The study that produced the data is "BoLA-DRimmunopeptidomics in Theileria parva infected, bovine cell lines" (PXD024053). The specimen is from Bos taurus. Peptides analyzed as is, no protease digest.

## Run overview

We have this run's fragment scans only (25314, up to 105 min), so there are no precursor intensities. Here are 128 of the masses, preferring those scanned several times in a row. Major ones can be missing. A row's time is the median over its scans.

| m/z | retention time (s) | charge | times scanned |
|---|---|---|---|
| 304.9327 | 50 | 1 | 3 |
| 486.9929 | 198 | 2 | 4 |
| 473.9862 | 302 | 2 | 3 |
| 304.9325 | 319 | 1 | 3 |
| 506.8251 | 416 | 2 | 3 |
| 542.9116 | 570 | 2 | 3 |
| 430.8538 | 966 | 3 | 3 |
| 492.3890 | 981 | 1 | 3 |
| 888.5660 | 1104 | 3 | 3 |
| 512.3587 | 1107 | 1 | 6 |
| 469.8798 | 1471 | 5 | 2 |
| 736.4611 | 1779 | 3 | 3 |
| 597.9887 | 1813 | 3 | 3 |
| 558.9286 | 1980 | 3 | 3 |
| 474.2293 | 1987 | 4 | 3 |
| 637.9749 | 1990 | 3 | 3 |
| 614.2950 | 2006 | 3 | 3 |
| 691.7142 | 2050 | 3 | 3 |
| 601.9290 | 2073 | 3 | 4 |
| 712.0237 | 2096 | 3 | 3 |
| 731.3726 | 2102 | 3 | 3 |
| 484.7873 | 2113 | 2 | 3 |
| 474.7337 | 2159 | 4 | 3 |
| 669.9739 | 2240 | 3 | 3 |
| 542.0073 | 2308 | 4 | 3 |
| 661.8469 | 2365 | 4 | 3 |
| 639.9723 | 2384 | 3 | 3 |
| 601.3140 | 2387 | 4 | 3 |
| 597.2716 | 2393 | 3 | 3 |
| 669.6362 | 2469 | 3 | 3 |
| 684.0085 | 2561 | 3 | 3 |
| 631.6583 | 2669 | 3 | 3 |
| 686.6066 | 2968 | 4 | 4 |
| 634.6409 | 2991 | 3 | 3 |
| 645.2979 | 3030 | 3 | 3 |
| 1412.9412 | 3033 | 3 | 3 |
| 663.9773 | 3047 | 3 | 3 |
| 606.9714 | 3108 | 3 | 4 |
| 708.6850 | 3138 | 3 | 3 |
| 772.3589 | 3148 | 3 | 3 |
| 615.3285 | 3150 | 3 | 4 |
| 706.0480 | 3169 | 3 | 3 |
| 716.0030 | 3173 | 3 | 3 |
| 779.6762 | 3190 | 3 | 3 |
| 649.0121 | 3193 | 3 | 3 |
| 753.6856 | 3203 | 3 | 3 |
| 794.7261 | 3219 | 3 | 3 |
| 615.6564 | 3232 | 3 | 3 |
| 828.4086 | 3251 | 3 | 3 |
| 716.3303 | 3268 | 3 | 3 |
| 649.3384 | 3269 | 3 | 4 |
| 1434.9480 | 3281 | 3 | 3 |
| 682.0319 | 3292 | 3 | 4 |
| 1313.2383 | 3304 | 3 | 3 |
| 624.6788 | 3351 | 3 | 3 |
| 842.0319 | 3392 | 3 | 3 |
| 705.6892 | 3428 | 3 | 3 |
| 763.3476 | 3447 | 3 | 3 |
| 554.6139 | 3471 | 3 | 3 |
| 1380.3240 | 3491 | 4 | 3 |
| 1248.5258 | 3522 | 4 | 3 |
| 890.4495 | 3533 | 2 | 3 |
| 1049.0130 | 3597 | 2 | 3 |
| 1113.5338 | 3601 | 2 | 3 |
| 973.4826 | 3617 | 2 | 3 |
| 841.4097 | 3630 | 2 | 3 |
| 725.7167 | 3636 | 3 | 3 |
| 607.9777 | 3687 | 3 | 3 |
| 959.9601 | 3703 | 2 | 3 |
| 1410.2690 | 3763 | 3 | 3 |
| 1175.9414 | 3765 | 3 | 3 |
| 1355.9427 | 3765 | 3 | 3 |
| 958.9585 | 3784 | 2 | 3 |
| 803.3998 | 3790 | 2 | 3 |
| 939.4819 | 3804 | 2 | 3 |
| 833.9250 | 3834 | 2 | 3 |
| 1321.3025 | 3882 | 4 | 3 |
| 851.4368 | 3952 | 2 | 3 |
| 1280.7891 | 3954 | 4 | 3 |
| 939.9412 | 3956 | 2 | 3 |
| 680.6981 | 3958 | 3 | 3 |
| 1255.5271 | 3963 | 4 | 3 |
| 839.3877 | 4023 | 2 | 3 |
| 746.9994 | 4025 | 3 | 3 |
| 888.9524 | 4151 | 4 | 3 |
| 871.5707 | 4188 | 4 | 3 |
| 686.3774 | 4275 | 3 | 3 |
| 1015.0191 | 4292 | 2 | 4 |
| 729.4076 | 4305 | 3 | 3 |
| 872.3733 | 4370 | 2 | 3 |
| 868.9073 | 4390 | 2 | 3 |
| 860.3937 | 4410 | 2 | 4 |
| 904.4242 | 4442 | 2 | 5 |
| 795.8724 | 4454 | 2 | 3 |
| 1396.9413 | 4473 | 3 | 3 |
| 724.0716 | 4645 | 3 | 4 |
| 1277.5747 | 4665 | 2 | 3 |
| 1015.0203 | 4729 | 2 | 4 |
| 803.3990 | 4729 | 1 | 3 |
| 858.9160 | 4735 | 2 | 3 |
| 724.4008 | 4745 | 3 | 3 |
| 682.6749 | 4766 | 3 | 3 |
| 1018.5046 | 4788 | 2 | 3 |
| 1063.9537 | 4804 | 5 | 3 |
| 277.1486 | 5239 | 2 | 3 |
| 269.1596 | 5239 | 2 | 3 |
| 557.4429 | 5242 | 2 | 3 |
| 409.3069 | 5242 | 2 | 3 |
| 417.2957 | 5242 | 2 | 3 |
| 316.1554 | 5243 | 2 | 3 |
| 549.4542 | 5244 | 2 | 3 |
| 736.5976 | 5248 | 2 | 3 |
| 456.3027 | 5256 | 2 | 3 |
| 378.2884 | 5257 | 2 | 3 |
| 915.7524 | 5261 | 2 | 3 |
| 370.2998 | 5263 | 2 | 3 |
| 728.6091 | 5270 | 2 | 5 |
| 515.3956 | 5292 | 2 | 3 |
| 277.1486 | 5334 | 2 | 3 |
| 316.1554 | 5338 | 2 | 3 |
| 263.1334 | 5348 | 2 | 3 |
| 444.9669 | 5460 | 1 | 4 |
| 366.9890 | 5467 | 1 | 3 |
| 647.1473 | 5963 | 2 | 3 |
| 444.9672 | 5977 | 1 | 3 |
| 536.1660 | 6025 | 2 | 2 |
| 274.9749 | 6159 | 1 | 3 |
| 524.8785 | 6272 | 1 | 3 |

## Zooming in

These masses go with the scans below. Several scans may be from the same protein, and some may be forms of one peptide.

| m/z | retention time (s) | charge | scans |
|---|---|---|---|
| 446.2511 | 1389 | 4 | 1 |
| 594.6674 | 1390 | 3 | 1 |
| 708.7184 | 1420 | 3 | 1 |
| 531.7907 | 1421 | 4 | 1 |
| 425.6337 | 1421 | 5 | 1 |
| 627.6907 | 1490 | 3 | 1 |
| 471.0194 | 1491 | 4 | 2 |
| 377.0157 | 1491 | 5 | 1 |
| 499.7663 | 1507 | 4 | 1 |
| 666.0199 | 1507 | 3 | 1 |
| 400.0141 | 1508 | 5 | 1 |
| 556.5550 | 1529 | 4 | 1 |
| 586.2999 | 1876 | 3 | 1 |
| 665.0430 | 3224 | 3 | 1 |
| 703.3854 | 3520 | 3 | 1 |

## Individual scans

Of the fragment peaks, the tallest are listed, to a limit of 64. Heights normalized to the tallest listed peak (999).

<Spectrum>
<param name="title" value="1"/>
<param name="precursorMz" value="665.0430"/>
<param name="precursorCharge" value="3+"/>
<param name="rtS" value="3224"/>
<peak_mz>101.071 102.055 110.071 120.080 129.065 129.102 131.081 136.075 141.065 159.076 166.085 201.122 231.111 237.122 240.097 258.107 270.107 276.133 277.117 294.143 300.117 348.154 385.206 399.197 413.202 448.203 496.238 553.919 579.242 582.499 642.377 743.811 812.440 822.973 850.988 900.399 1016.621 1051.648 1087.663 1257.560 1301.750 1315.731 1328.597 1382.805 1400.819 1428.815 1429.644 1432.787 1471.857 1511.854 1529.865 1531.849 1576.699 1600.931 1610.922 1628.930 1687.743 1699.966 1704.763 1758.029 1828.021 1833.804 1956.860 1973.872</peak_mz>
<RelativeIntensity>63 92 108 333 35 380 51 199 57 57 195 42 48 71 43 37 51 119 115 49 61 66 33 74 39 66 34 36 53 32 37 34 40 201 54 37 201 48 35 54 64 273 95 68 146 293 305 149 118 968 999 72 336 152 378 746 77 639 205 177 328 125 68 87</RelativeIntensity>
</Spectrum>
Putative IDs:
1. IDKRKYLVPSDITVAQF | highly likely, 90%
Protein: Gamma-aminobutyric acid receptor-associated protein-like 2 (GABARAPL2, P60519)
Marked peaks: b13 = 1529.865; b13-18 = 1511.854; b14 = 1628.930; b15 = 1699.966; b14-18 = 1610.922; imm(F) = 120.080; b16 = 1828.021; b12 = 1428.815; b11 = 1315.731; b8 = 1016.621; imm(Y) = 136.075; y1 = 166.085; a14 = 1600.931; a12 = 1400.819; y2-18 = 276.133; y2-17 = 277.117; y3-17 = 348.154; imm(Q) = 101.071; int(PSD) = 300.117; y2 = 294.143; a2 = 201.122; int(PSDI) = 413.202

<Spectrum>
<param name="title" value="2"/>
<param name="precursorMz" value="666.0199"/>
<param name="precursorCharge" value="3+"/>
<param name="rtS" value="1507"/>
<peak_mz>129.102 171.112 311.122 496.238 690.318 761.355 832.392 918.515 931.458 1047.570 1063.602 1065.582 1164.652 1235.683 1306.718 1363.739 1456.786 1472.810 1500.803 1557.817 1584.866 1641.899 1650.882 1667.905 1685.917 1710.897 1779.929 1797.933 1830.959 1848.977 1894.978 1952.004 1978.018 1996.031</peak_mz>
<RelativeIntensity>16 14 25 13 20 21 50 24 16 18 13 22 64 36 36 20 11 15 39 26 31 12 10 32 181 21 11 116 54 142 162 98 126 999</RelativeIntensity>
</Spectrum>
Putative IDs:
1. TPSGKRYKFVAAGHGKYE | almost certain, 99%
Protein: Lymphocyte specific protein 1 (LSP1, A0AAA9S939)
Marked peaks: precursor = 1996.031; b16 = 1685.917; y17 = 1894.978; b17 = 1848.977; y16 = 1797.933; b10 = 1164.652; b17-18 = 1830.959; y8 = 832.392; b14 = 1500.803; b12 = 1306.718; b11 = 1235.683; b16-18 = 1667.905; b15 = 1557.817; y2 = 311.122; b8 = 918.515; b9 = 1065.582; y7 = 761.355; y15 = 1710.897; b13 = 1363.739; y6 = 690.318; b9-18 = 1047.570; y9 = 931.458; a14 = 1472.810; a2 = 171.112; y4 = 496.238; y16-18 = 1779.929

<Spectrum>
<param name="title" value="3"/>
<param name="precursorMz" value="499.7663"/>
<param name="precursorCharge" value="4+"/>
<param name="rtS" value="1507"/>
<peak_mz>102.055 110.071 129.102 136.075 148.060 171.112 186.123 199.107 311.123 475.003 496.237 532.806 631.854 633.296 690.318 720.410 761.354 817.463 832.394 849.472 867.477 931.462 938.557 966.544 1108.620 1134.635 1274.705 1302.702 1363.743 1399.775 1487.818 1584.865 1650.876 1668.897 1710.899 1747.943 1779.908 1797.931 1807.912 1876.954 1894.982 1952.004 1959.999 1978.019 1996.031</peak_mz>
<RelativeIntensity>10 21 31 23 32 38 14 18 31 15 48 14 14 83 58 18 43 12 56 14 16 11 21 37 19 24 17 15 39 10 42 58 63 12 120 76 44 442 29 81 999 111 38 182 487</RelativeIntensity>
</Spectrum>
The same neutral mass as scan 2, in a different charge state and at about the same time. Recurring here: that scan's y4, y6, y7, y8, y9, y15, y16 and y17.
Putative IDs:
1. TPSGKRYKFVAAGHGKYE | almost certain, 99%
Protein: Lymphocyte specific protein 1 (LSP1, A0AAA9S939)
Marked peaks: y17 = 1894.982; precursor = 1996.031; y16 = 1797.931; y15 = 1710.899; y5 = 633.296; y6 = 690.318; y8 = 832.394; y4 = 496.237; y16-18 = 1779.908; y7 = 761.354; b13 = 1363.743; a2 = 171.112; y1 = 148.060; y2 = 311.123; imm(Y) = 136.075; imm(H) = 110.071; b2 = 199.107; int(GK) = 186.123; b16-17 = 1668.897; y9 = 931.462; imm(E) = 102.055

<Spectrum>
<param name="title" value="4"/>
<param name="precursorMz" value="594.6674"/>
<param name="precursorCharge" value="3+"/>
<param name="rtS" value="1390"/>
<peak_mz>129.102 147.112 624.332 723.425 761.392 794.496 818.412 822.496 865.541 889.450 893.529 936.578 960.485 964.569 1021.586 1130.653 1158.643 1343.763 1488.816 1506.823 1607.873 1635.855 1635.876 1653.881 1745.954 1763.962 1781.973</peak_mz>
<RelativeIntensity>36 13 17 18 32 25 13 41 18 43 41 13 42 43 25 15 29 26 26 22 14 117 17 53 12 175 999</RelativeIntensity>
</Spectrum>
Putative IDs:
1. KRYKFVAAGHGKYEK | almost certain, 99%
Protein: Lymphocyte specific protein 1 (LSP1, A0AAA9S939)
Marked peaks: precursor = 1781.973; y14 = 1653.881; y8 = 889.450; b8 = 964.569; y9 = 960.485; b6 = 822.496; b7 = 893.529; y1-18 = 129.102; y6 = 761.392; b10 = 1158.643; b13-18 = 1488.816; b12 = 1343.763; b9 = 1021.586; a6 = 794.496; b13 = 1506.823; a7 = 865.541; b5 = 723.425; y5 = 624.332; b14 = 1635.876; a10 = 1130.653; a14 = 1607.873; y1 = 147.112; a8 = 936.578; y7 = 818.412

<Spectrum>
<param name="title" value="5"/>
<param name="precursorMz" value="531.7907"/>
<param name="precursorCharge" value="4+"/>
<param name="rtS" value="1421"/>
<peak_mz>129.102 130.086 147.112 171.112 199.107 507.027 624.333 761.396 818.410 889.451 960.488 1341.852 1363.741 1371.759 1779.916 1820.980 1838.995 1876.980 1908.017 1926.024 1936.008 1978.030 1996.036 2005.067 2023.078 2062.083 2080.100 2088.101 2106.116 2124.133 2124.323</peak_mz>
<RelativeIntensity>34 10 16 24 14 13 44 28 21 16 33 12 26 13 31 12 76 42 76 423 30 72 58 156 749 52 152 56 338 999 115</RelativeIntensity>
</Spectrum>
Against scan 2, the neutral mass is about 128.10 Da heavier. The peaks in common include that scan's b13. Moved by the same mass: scan 2's y4 to 624.333 (y5 here), y6 to 818.410 (y7 here), y7 to 889.451 (y8 here), y8 to 960.488 (y9 here), y15 to 1838.995 (y16 here).
Putative IDs:
1. TPSGKRYKFVAAGHGKYEK | almost certain, 99%
Protein: Lymphocyte specific protein 1 (LSP1, A0AAA9S939)
Marked peaks: precursor = 2124.133; y18 = 2023.078; y17 = 1926.024; y18-18 = 2005.067; y17-18 = 1908.017; y16 = 1838.995; b18 = 1978.030; y5 = 624.333; y1-18 = 129.102; y9 = 960.488; y6 = 761.396; b13 = 1363.741; a2 = 171.112; y7 = 818.410; y1 = 147.112; y8 = 889.451; b2 = 199.107; y16-18 = 1820.980; y1-17 = 130.086

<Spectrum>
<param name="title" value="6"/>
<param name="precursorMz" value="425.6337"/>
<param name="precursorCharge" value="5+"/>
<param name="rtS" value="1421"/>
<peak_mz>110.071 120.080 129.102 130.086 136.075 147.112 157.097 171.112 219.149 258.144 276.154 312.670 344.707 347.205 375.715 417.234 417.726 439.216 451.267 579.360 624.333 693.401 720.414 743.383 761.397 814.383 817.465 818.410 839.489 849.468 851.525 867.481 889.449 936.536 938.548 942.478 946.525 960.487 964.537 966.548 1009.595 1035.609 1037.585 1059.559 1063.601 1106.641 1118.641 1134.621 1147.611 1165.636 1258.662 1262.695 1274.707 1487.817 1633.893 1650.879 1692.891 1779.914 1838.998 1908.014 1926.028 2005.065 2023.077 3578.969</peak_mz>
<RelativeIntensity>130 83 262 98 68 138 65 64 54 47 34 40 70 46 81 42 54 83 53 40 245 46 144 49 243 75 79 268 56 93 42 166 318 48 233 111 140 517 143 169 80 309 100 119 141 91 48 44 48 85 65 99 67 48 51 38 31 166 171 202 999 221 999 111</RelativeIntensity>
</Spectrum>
Same neutral mass as scan 5, at another charge and at about the same time. The peaks in common include scan 5's y5, y6, y7, y8, y9, y16, y17 and y18.
Putative IDs:
1. TPSGKRYKFVAAGHGKYEK | almost certain, 99%
Protein: Lymphocyte specific protein 1 (LSP1, A0AAA9S939)
Marked peaks: y17 = 1926.028; y18 = 2023.077; y9 = 960.487; y8 = 889.449; y7 = 818.410; y1-18 = 129.102; y5 = 624.333; y6 = 761.397; y18-18 = 2005.065; y17-18 = 1908.014; y16 = 1838.998; y1 = 147.112; imm(H) = 110.071; y10 = 1059.559; y9-18 = 942.478; y1-17 = 130.086; imm(F) = 120.080; y3 = 439.216; imm(Y) = 136.075; a2 = 171.112; y6-18 = 743.383; a3 = 258.144; y5^2 = 312.670; y2 = 276.154

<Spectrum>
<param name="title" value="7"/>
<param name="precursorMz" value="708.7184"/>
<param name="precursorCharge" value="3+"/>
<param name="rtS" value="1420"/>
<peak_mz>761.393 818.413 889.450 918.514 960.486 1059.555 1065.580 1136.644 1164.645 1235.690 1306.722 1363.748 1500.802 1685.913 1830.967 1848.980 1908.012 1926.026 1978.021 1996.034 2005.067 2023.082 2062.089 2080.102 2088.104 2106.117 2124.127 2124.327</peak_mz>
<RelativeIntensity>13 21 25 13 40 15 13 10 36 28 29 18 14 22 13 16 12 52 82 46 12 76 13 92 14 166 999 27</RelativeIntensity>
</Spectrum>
Same neutral mass as scan 5, at another charge and at about the same time. Shared peaks include that scan's b13, b18, y6, y7, y8, y9, y17 and y18.
Putative IDs:
1. TPSGKRYKFVAAGHGKYEK | almost certain, 99%
Protein: Lymphocyte specific protein 1 (LSP1, A0AAA9S939)
Marked peaks: precursor = 2124.127; b18 = 1978.021; y18 = 2023.082; y17 = 1926.026; y9 = 960.486; b10 = 1164.645; b12 = 1306.722; b11 = 1235.690; y8 = 889.450; b16 = 1685.913; y7 = 818.413; b13 = 1363.748; b17 = 1848.980; y10 = 1059.555; b14 = 1500.802; b9 = 1065.580; y6 = 761.393; b8 = 918.514; b17-18 = 1830.967; y18-18 = 2005.067; y17-18 = 1908.012

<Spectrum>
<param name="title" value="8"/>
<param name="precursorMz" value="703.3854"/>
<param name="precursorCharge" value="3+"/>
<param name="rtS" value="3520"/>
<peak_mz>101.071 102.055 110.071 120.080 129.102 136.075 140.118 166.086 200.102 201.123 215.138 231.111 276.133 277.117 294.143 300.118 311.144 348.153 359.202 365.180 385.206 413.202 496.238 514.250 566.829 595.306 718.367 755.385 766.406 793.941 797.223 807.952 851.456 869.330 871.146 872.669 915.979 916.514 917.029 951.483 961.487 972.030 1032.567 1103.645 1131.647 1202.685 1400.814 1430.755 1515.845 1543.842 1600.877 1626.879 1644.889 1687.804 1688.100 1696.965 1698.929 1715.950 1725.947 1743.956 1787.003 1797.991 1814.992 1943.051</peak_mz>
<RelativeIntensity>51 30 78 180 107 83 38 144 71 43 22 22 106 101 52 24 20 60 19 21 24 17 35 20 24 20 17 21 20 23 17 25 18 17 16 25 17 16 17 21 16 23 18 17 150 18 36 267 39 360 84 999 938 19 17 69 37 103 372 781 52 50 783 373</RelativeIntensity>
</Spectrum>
Compared with scan 1, the neutral mass is about 115.03 Da heavier. Shared peaks include that scan's y1 and y2. Moved by the same mass: scan 1's b8 to 1131.647 (b9 here), b11 to 1430.755 (b12 here), b12 to 1543.842 (b13 here), b13 to 1644.889 (b14 here), b14 to 1743.956 (b15 here).
Putative IDs:
1. DIDKRKYLVPSDITVAQF | highly likely, 90%
Protein: Gamma-aminobutyric acid receptor-associated protein-like 2 (GABARAPL2, P60519)
Marked peaks: b14-18 = 1626.879; b14 = 1644.889; b16 = 1814.992; b15 = 1743.956; b17 = 1943.051; b15-18 = 1725.947; b13 = 1543.842; b12 = 1430.755; imm(F) = 120.080; b9 = 1131.647; y1 = 166.086; y2-18 = 276.133; a15 = 1715.950; y2-17 = 277.117; imm(Y) = 136.075; int(AQ) = 200.102; y3-17 = 348.153; a16 = 1787.003; y2 = 294.143; imm(Q) = 101.071; a2 = 201.123; a13 = 1515.845; int(PSD) = 300.118; b17^2 = 972.030; int(IT) = 215.138; y3 = 365.180; int(PSDIT) = 514.250; int(PSDI) = 413.202; a9 = 1103.645

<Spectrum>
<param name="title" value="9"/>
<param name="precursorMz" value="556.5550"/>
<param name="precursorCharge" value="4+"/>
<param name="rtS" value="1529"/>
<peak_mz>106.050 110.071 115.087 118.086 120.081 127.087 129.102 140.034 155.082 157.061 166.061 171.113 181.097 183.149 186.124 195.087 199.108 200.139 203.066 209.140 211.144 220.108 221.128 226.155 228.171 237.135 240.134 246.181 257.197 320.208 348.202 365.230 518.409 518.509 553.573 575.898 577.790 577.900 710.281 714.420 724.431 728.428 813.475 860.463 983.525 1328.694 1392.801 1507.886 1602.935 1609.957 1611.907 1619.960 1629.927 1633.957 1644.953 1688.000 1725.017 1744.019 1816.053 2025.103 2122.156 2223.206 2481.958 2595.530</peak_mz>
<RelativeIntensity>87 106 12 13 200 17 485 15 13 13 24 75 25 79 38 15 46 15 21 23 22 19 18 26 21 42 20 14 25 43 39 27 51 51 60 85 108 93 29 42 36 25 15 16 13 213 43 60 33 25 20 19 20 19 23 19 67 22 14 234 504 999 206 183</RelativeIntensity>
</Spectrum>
Compared with scan 5, this peptide measures about 99.06 Da heavier. Shared peaks include that scan's b2. Moved by the same mass: scan 5's y6 to 860.463 (y7 here), y17 to 2025.103 (y18 here), y18 to 2122.156 (y19 here).
Putative IDs:
1. TPSGKRYKFVAAGHGKYEKV | highly likely, 90%
Protein: Lymphocyte specific protein 1 (LSP1, A0AAA9S939)
Marked peaks: precursor = 2223.206; y19 = 2122.156; y18 = 2025.103; imm(F) = 120.081; imm(H) = 110.071; a2 = 171.113; b2 = 199.108; b2-18 = 181.097; y2-18 = 228.171; y7 = 860.463; y2 = 246.181; y1 = 118.086

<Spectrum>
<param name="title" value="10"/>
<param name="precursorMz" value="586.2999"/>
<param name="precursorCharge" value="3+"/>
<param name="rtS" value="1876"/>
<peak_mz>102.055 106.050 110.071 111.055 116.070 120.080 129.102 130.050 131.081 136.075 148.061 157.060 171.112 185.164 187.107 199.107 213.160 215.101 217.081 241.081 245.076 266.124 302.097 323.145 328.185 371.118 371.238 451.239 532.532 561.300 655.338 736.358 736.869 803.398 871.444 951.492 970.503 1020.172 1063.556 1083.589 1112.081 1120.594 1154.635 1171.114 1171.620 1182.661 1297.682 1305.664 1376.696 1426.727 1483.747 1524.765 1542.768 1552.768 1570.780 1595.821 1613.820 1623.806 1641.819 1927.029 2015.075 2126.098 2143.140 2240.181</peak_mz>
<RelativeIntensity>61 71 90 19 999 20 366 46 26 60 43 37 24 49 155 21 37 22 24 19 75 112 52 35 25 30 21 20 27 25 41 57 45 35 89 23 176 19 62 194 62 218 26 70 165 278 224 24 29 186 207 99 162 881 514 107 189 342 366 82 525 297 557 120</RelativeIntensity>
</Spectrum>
Putative IDs:
1. AGHGKYEKVLVDEGSAP | almost certain, 99%
Protein: Lymphocyte specific protein 1 (LSP1, A0AAA9S939)
Marked peaks: y1 = 116.070; b15-18 = 1552.768; b15 = 1570.780; b16 = 1641.819; b16-18 = 1623.806; b11 = 1182.661; b12 = 1297.682; b14 = 1483.747; b10 = 1083.589; a16 = 1613.820; b13 = 1426.727; b9 = 970.503; y2 = 187.107; b3 = 266.124; imm(H) = 110.071; b8 = 871.444; int(DE) = 245.076; imm(E) = 102.055; imm(Y) = 136.075; int(DEG) = 302.097; int(VL-28) = 185.164; int(VL) = 213.160; b4 = 323.145; int(LVD) = 328.185; int(DE-28) = 217.081; int(VD) = 215.101; b5 = 451.239; b2-18 = 111.055

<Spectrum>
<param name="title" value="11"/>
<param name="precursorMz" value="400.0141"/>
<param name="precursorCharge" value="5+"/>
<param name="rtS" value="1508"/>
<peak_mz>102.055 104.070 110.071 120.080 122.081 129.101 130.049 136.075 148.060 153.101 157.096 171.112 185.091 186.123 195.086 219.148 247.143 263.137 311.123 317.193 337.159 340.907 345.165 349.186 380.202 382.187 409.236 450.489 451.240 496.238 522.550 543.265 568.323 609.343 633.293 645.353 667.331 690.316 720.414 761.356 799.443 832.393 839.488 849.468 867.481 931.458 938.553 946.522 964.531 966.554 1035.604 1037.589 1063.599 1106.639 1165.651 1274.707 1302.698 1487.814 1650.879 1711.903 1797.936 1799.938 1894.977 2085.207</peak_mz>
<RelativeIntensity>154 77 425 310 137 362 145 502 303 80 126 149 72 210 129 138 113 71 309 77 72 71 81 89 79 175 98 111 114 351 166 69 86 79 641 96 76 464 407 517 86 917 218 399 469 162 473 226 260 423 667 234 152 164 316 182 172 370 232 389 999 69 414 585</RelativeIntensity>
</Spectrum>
The same neutral mass as scan 3, at another charge and at about the same time. The peaks in common include scan 3's y4, y5, y6, y7, y8, y9, y16 and y17.
Putative IDs:
1. TPSGKRYKFVAAGHGKYE | almost certain, 99%
Protein: Lymphocyte specific protein 1 (LSP1, A0AAA9S939)
Marked peaks: y16 = 1797.936; y8 = 832.393; y5 = 633.293; y7 = 761.356; imm(Y) = 136.075; y6 = 690.316; imm(H) = 110.071; y17 = 1894.977; y4 = 496.238; imm(F) = 120.080; y2 = 311.123; y1 = 148.060; int(GK) = 186.123; y9 = 931.458; imm(E) = 102.055; a2 = 171.112; y1-18 = 130.049; int(FV-28) = 219.148; int(GH) = 195.086; int(PS-28) = 157.096; b8-17^2 = 451.240; int(FV) = 247.143; b12-17^2 = 645.353; int(GKY) = 349.186; b6-18 = 609.343; int(GHGK) = 380.202; int(PS) = 185.091; int(AAGH) = 337.159

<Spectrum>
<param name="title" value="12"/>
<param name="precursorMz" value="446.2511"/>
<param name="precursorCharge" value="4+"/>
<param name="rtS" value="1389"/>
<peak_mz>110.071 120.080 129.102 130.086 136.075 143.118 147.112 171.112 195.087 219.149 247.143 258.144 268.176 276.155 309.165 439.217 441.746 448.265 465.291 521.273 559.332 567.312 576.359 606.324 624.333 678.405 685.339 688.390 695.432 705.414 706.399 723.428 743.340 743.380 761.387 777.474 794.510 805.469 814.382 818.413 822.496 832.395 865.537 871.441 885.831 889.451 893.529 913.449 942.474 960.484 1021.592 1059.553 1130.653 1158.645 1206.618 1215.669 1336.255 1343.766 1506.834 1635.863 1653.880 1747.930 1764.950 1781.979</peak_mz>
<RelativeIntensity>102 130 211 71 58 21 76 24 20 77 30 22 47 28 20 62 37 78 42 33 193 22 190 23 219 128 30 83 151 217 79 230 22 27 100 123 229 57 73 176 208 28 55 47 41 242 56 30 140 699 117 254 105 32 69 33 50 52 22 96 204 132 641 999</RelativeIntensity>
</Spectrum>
Same neutral mass as scan 4, in a different charge state and at about the same time. The peaks in common include that scan's b14, y1, y5, y6, y7, y8, y9 and y14.
Putative IDs:
1. KRYKFVAAGHGKYEK | almost certain, 99%
Protein: Lymphocyte specific protein 1 (LSP1, A0AAA9S939)
Marked peaks: precursor = 1781.979; y9 = 960.484; y10 = 1059.553; y8 = 889.451; b5 = 723.428; y5 = 624.333; b5-18 = 705.414; y1-18 = 129.102; b6 = 822.496; y14 = 1653.880; b4-17 = 559.332; b4 = 576.359; y7 = 818.413; a5 = 695.432; y9-18 = 942.474; imm(F) = 120.080; b9 = 1021.592; a10 = 1130.653; imm(H) = 110.071; y6 = 761.387; b14 = 1635.863; b5-17 = 706.399; b3 = 448.265; int(FV-28) = 219.149; y1 = 147.112; y1-17 = 130.086; y11 = 1206.618; y3 = 439.217; imm(Y) = 136.075; b6-17 = 805.469; b7 = 893.529; a7 = 865.537; b12 = 1343.766; b2-17 = 268.176; y8-18 = 871.441; precursor-18^4 = 441.746; y10-18^2 = 521.273; b11 = 1215.669; b10 = 1158.645; int(FV) = 247.143; y2 = 276.155; y6-18 = 743.380; int(VA) = 171.112; y5-18 = 606.324; y4 = 567.312; b13 = 1506.834; y2-18 = 258.144; int(VA-28) = 143.118; int(GH) = 195.087

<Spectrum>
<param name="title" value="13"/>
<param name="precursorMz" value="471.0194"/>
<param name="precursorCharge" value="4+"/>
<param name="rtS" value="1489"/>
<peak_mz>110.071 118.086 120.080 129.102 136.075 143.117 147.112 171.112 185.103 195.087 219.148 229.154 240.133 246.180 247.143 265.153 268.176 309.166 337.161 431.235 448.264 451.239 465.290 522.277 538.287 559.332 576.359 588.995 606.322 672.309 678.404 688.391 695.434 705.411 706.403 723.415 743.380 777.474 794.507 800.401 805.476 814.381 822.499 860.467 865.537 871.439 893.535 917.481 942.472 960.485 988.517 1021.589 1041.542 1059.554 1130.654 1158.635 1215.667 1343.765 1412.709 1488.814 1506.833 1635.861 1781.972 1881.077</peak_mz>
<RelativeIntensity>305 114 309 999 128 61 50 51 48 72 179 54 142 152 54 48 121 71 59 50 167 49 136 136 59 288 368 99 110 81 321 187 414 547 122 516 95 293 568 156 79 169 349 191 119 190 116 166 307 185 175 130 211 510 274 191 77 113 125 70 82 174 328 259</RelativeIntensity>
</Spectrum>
Against scan 4, this peptide measures about 99.07 Da heavier. The peaks in common include that scan's b6, b7, b9, b10, b12, b13 and b14. Shifted by that mass: that scan's y1 to 246.180 (y2 here), y6 to 860.467 (y7 here), y7 to 917.481 (y8 here), y8 to 988.517 (y9 here), y9 to 1059.554 (y10 here).
Putative IDs:
1. KRYKFVAAGHGKYEKV | almost certain, 99%
Protein: Lymphocyte specific protein 1 (LSP1, A0AAA9S939)
Marked peaks: b5-18 = 705.411; y10 = 1059.554; b4 = 576.359; b6 = 822.499; imm(F) = 120.080; imm(H) = 110.071; b4-17 = 559.332; a10 = 1130.654; y10-18 = 1041.542; b10 = 1158.635; y7 = 860.467; int(FV-28) = 219.148; y9 = 988.517; b14 = 1635.861; b3 = 448.264; y8 = 917.481; y2 = 246.180; b9 = 1021.589; imm(Y) = 136.075; b5-17 = 706.403; b2-17 = 268.176; a7 = 865.537; b7 = 893.535; y1 = 118.086; b12 = 1343.765; b13 = 1506.833; b6-17 = 805.476; b11 = 1215.667; int(GH) = 195.087; b13-18 = 1488.814; int(VA-28) = 143.117; int(AAGH) = 337.161; y4 = 538.287; int(FV) = 247.143; y2-17 = 229.154; int(VA) = 171.112; b3-17 = 431.235

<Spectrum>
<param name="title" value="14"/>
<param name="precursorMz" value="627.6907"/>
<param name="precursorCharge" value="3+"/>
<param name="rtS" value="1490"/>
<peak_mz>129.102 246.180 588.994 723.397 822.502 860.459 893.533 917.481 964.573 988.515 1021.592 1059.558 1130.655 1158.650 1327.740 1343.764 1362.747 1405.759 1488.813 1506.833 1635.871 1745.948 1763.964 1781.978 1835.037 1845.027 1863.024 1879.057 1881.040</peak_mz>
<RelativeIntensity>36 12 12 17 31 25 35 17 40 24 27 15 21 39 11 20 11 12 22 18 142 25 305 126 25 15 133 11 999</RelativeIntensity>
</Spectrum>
Same neutral mass as scan 13, at another charge and at about the same time. Recurring here: scan 13's b12, b13, b14, y2, y7, y8, y9 and y10.
Putative IDs:
1. KRYKFVAAGHGKYEKV | almost certain, 99%
Protein: Lymphocyte specific protein 1 (LSP1, A0AAA9S939)
Marked peaks: precursor = 1881.040; b15 = 1763.964; b14 = 1635.871; b8 = 964.573; b10 = 1158.650; b7 = 893.533; b6 = 822.502; b9 = 1021.592; y7 = 860.459; b15-18 = 1745.948; y9 = 988.515; b13-18 = 1488.813; a10 = 1130.655; b12 = 1343.764; b13 = 1506.833; y6 = 723.397; y8 = 917.481; y10 = 1059.558; y2 = 246.180

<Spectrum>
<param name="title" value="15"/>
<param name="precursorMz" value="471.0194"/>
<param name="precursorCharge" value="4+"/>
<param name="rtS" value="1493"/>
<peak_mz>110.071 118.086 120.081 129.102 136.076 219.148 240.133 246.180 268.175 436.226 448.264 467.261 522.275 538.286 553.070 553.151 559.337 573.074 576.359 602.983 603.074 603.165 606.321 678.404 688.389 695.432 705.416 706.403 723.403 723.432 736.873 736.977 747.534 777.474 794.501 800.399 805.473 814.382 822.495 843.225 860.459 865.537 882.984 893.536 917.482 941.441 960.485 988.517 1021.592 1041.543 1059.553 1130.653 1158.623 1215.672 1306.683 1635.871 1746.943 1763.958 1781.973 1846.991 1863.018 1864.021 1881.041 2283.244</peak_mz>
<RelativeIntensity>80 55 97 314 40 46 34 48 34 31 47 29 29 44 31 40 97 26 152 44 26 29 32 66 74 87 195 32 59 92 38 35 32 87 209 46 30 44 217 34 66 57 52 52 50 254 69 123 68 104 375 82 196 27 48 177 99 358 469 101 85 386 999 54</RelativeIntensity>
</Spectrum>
Same precursor as scan 13 and at about the same time. The peaks in common include scan 13's b14, y1, y2, y4, y7, y8, y9 and y10.
Putative IDs:
1. KRYKFVAAGHGKYEKV | almost certain, 99%
Protein: Lymphocyte specific protein 1 (LSP1, A0AAA9S939)
Marked peaks: precursor = 1881.041; y10 = 1059.553; b15 = 1763.958; b6 = 822.495; a6 = 794.501; y11 = 1158.623; b5-18 = 705.416; b14 = 1635.871; b4 = 576.359; y9 = 988.517; y10-18 = 1041.543; b15-17 = 1746.943; imm(F) = 120.081; b4-17 = 559.337; b5 = 723.432; a5 = 695.432; imm(H) = 110.071; b9 = 1021.592; y7 = 860.459; y6 = 723.403; a7 = 865.537; y1 = 118.086; b7 = 893.536; y8 = 917.482; y2 = 246.180; b3 = 448.264; y4 = 538.286; imm(Y) = 136.076; b2-17 = 268.175; b5-17 = 706.403; b6-17 = 805.473; b11 = 1215.672

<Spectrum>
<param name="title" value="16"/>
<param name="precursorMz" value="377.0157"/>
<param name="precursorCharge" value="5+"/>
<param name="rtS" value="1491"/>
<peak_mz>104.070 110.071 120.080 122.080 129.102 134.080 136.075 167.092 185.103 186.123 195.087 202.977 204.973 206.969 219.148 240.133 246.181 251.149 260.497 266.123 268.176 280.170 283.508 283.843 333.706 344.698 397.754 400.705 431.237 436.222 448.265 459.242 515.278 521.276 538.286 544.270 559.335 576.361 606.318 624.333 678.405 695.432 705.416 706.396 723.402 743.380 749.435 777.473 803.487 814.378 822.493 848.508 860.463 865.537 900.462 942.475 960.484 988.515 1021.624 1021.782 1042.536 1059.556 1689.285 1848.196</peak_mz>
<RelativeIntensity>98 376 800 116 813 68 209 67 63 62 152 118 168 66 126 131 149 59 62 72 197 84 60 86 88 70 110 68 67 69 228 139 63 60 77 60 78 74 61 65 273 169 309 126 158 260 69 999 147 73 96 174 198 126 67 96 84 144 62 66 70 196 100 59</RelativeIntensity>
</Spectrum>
Same neutral mass as scan 13, in a different charge state and at about the same time. Recurring here: that scan's b3, b4, b6, y2, y4, y7, y9 and y10.
Putative IDs:
1. KRYKFVAAGHGKYEKV | almost certain, 99%
Protein: Lymphocyte specific protein 1 (LSP1, A0AAA9S939)
Marked peaks: imm(F) = 120.080; imm(H) = 110.071; b5-18 = 705.416; b3 = 448.265; imm(Y) = 136.075; y7 = 860.463; b2-17 = 268.176; y10 = 1059.556; y6 = 723.402; int(GH) = 195.087; y2 = 246.181; y9 = 988.515; y8^2 = 459.242; b5-17 = 706.396; b6 = 822.493; b4-17^2 = 280.170; b4-17 = 559.335; y4 = 538.286; b4 = 576.361; int(AGH) = 266.123; y10-17 = 1042.536; y8-17 = 900.462; b3-17 = 431.237; int(GH-28) = 167.092; int(GK) = 186.123; y10-18^2 = 521.276

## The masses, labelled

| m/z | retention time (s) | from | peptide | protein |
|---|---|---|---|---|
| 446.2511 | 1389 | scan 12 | KRYKFVAAGHGKYEK | LSP1 |
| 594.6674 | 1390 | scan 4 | KRYKFVAAGHGKYEK | LSP1 |
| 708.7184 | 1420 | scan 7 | TPSGKRYKFVAAGHGKYEK | LSP1 |
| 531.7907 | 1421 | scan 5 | TPSGKRYKFVAAGHGKYEK | LSP1 |
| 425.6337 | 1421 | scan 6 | TPSGKRYKFVAAGHGKYEK | LSP1 |
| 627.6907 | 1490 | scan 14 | KRYKFVAAGHGKYEKV | LSP1 |
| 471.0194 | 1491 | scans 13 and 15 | KRYKFVAAGHGKYEKV | LSP1 |
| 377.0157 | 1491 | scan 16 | KRYKFVAAGHGKYEKV | LSP1 |
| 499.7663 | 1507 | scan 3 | TPSGKRYKFVAAGHGKYE | LSP1 |
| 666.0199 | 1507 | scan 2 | TPSGKRYKFVAAGHGKYE | LSP1 |
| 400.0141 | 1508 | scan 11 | TPSGKRYKFVAAGHGKYE | LSP1 |
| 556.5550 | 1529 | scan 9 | TPSGKRYKFVAAGHGKYEKV | LSP1 |
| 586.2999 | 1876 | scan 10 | AGHGKYEKVLVDEGSAP | LSP1 |
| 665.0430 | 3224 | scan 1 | IDKRKYLVPSDITVAQF | GABARAPL2 |
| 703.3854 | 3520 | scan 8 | DIDKRKYLVPSDITVAQF | GABARAPL2 |

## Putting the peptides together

- Scans 1 and 8: 2 peptides of Gamma-aminobutyric acid receptor-associated protein-like 2 (GABARAPL2, P60519). These scans cover residues 43-60 of its 117 residues.
- Scans 2, 3, 4, 5, 6, 7, 9, 10, 11, 12, 13, 14, 15 and 16: 6 peptides of Lymphocyte specific protein 1 (LSP1, A0AAA9S939). These scans cover residues 507-534 of its 534 residues.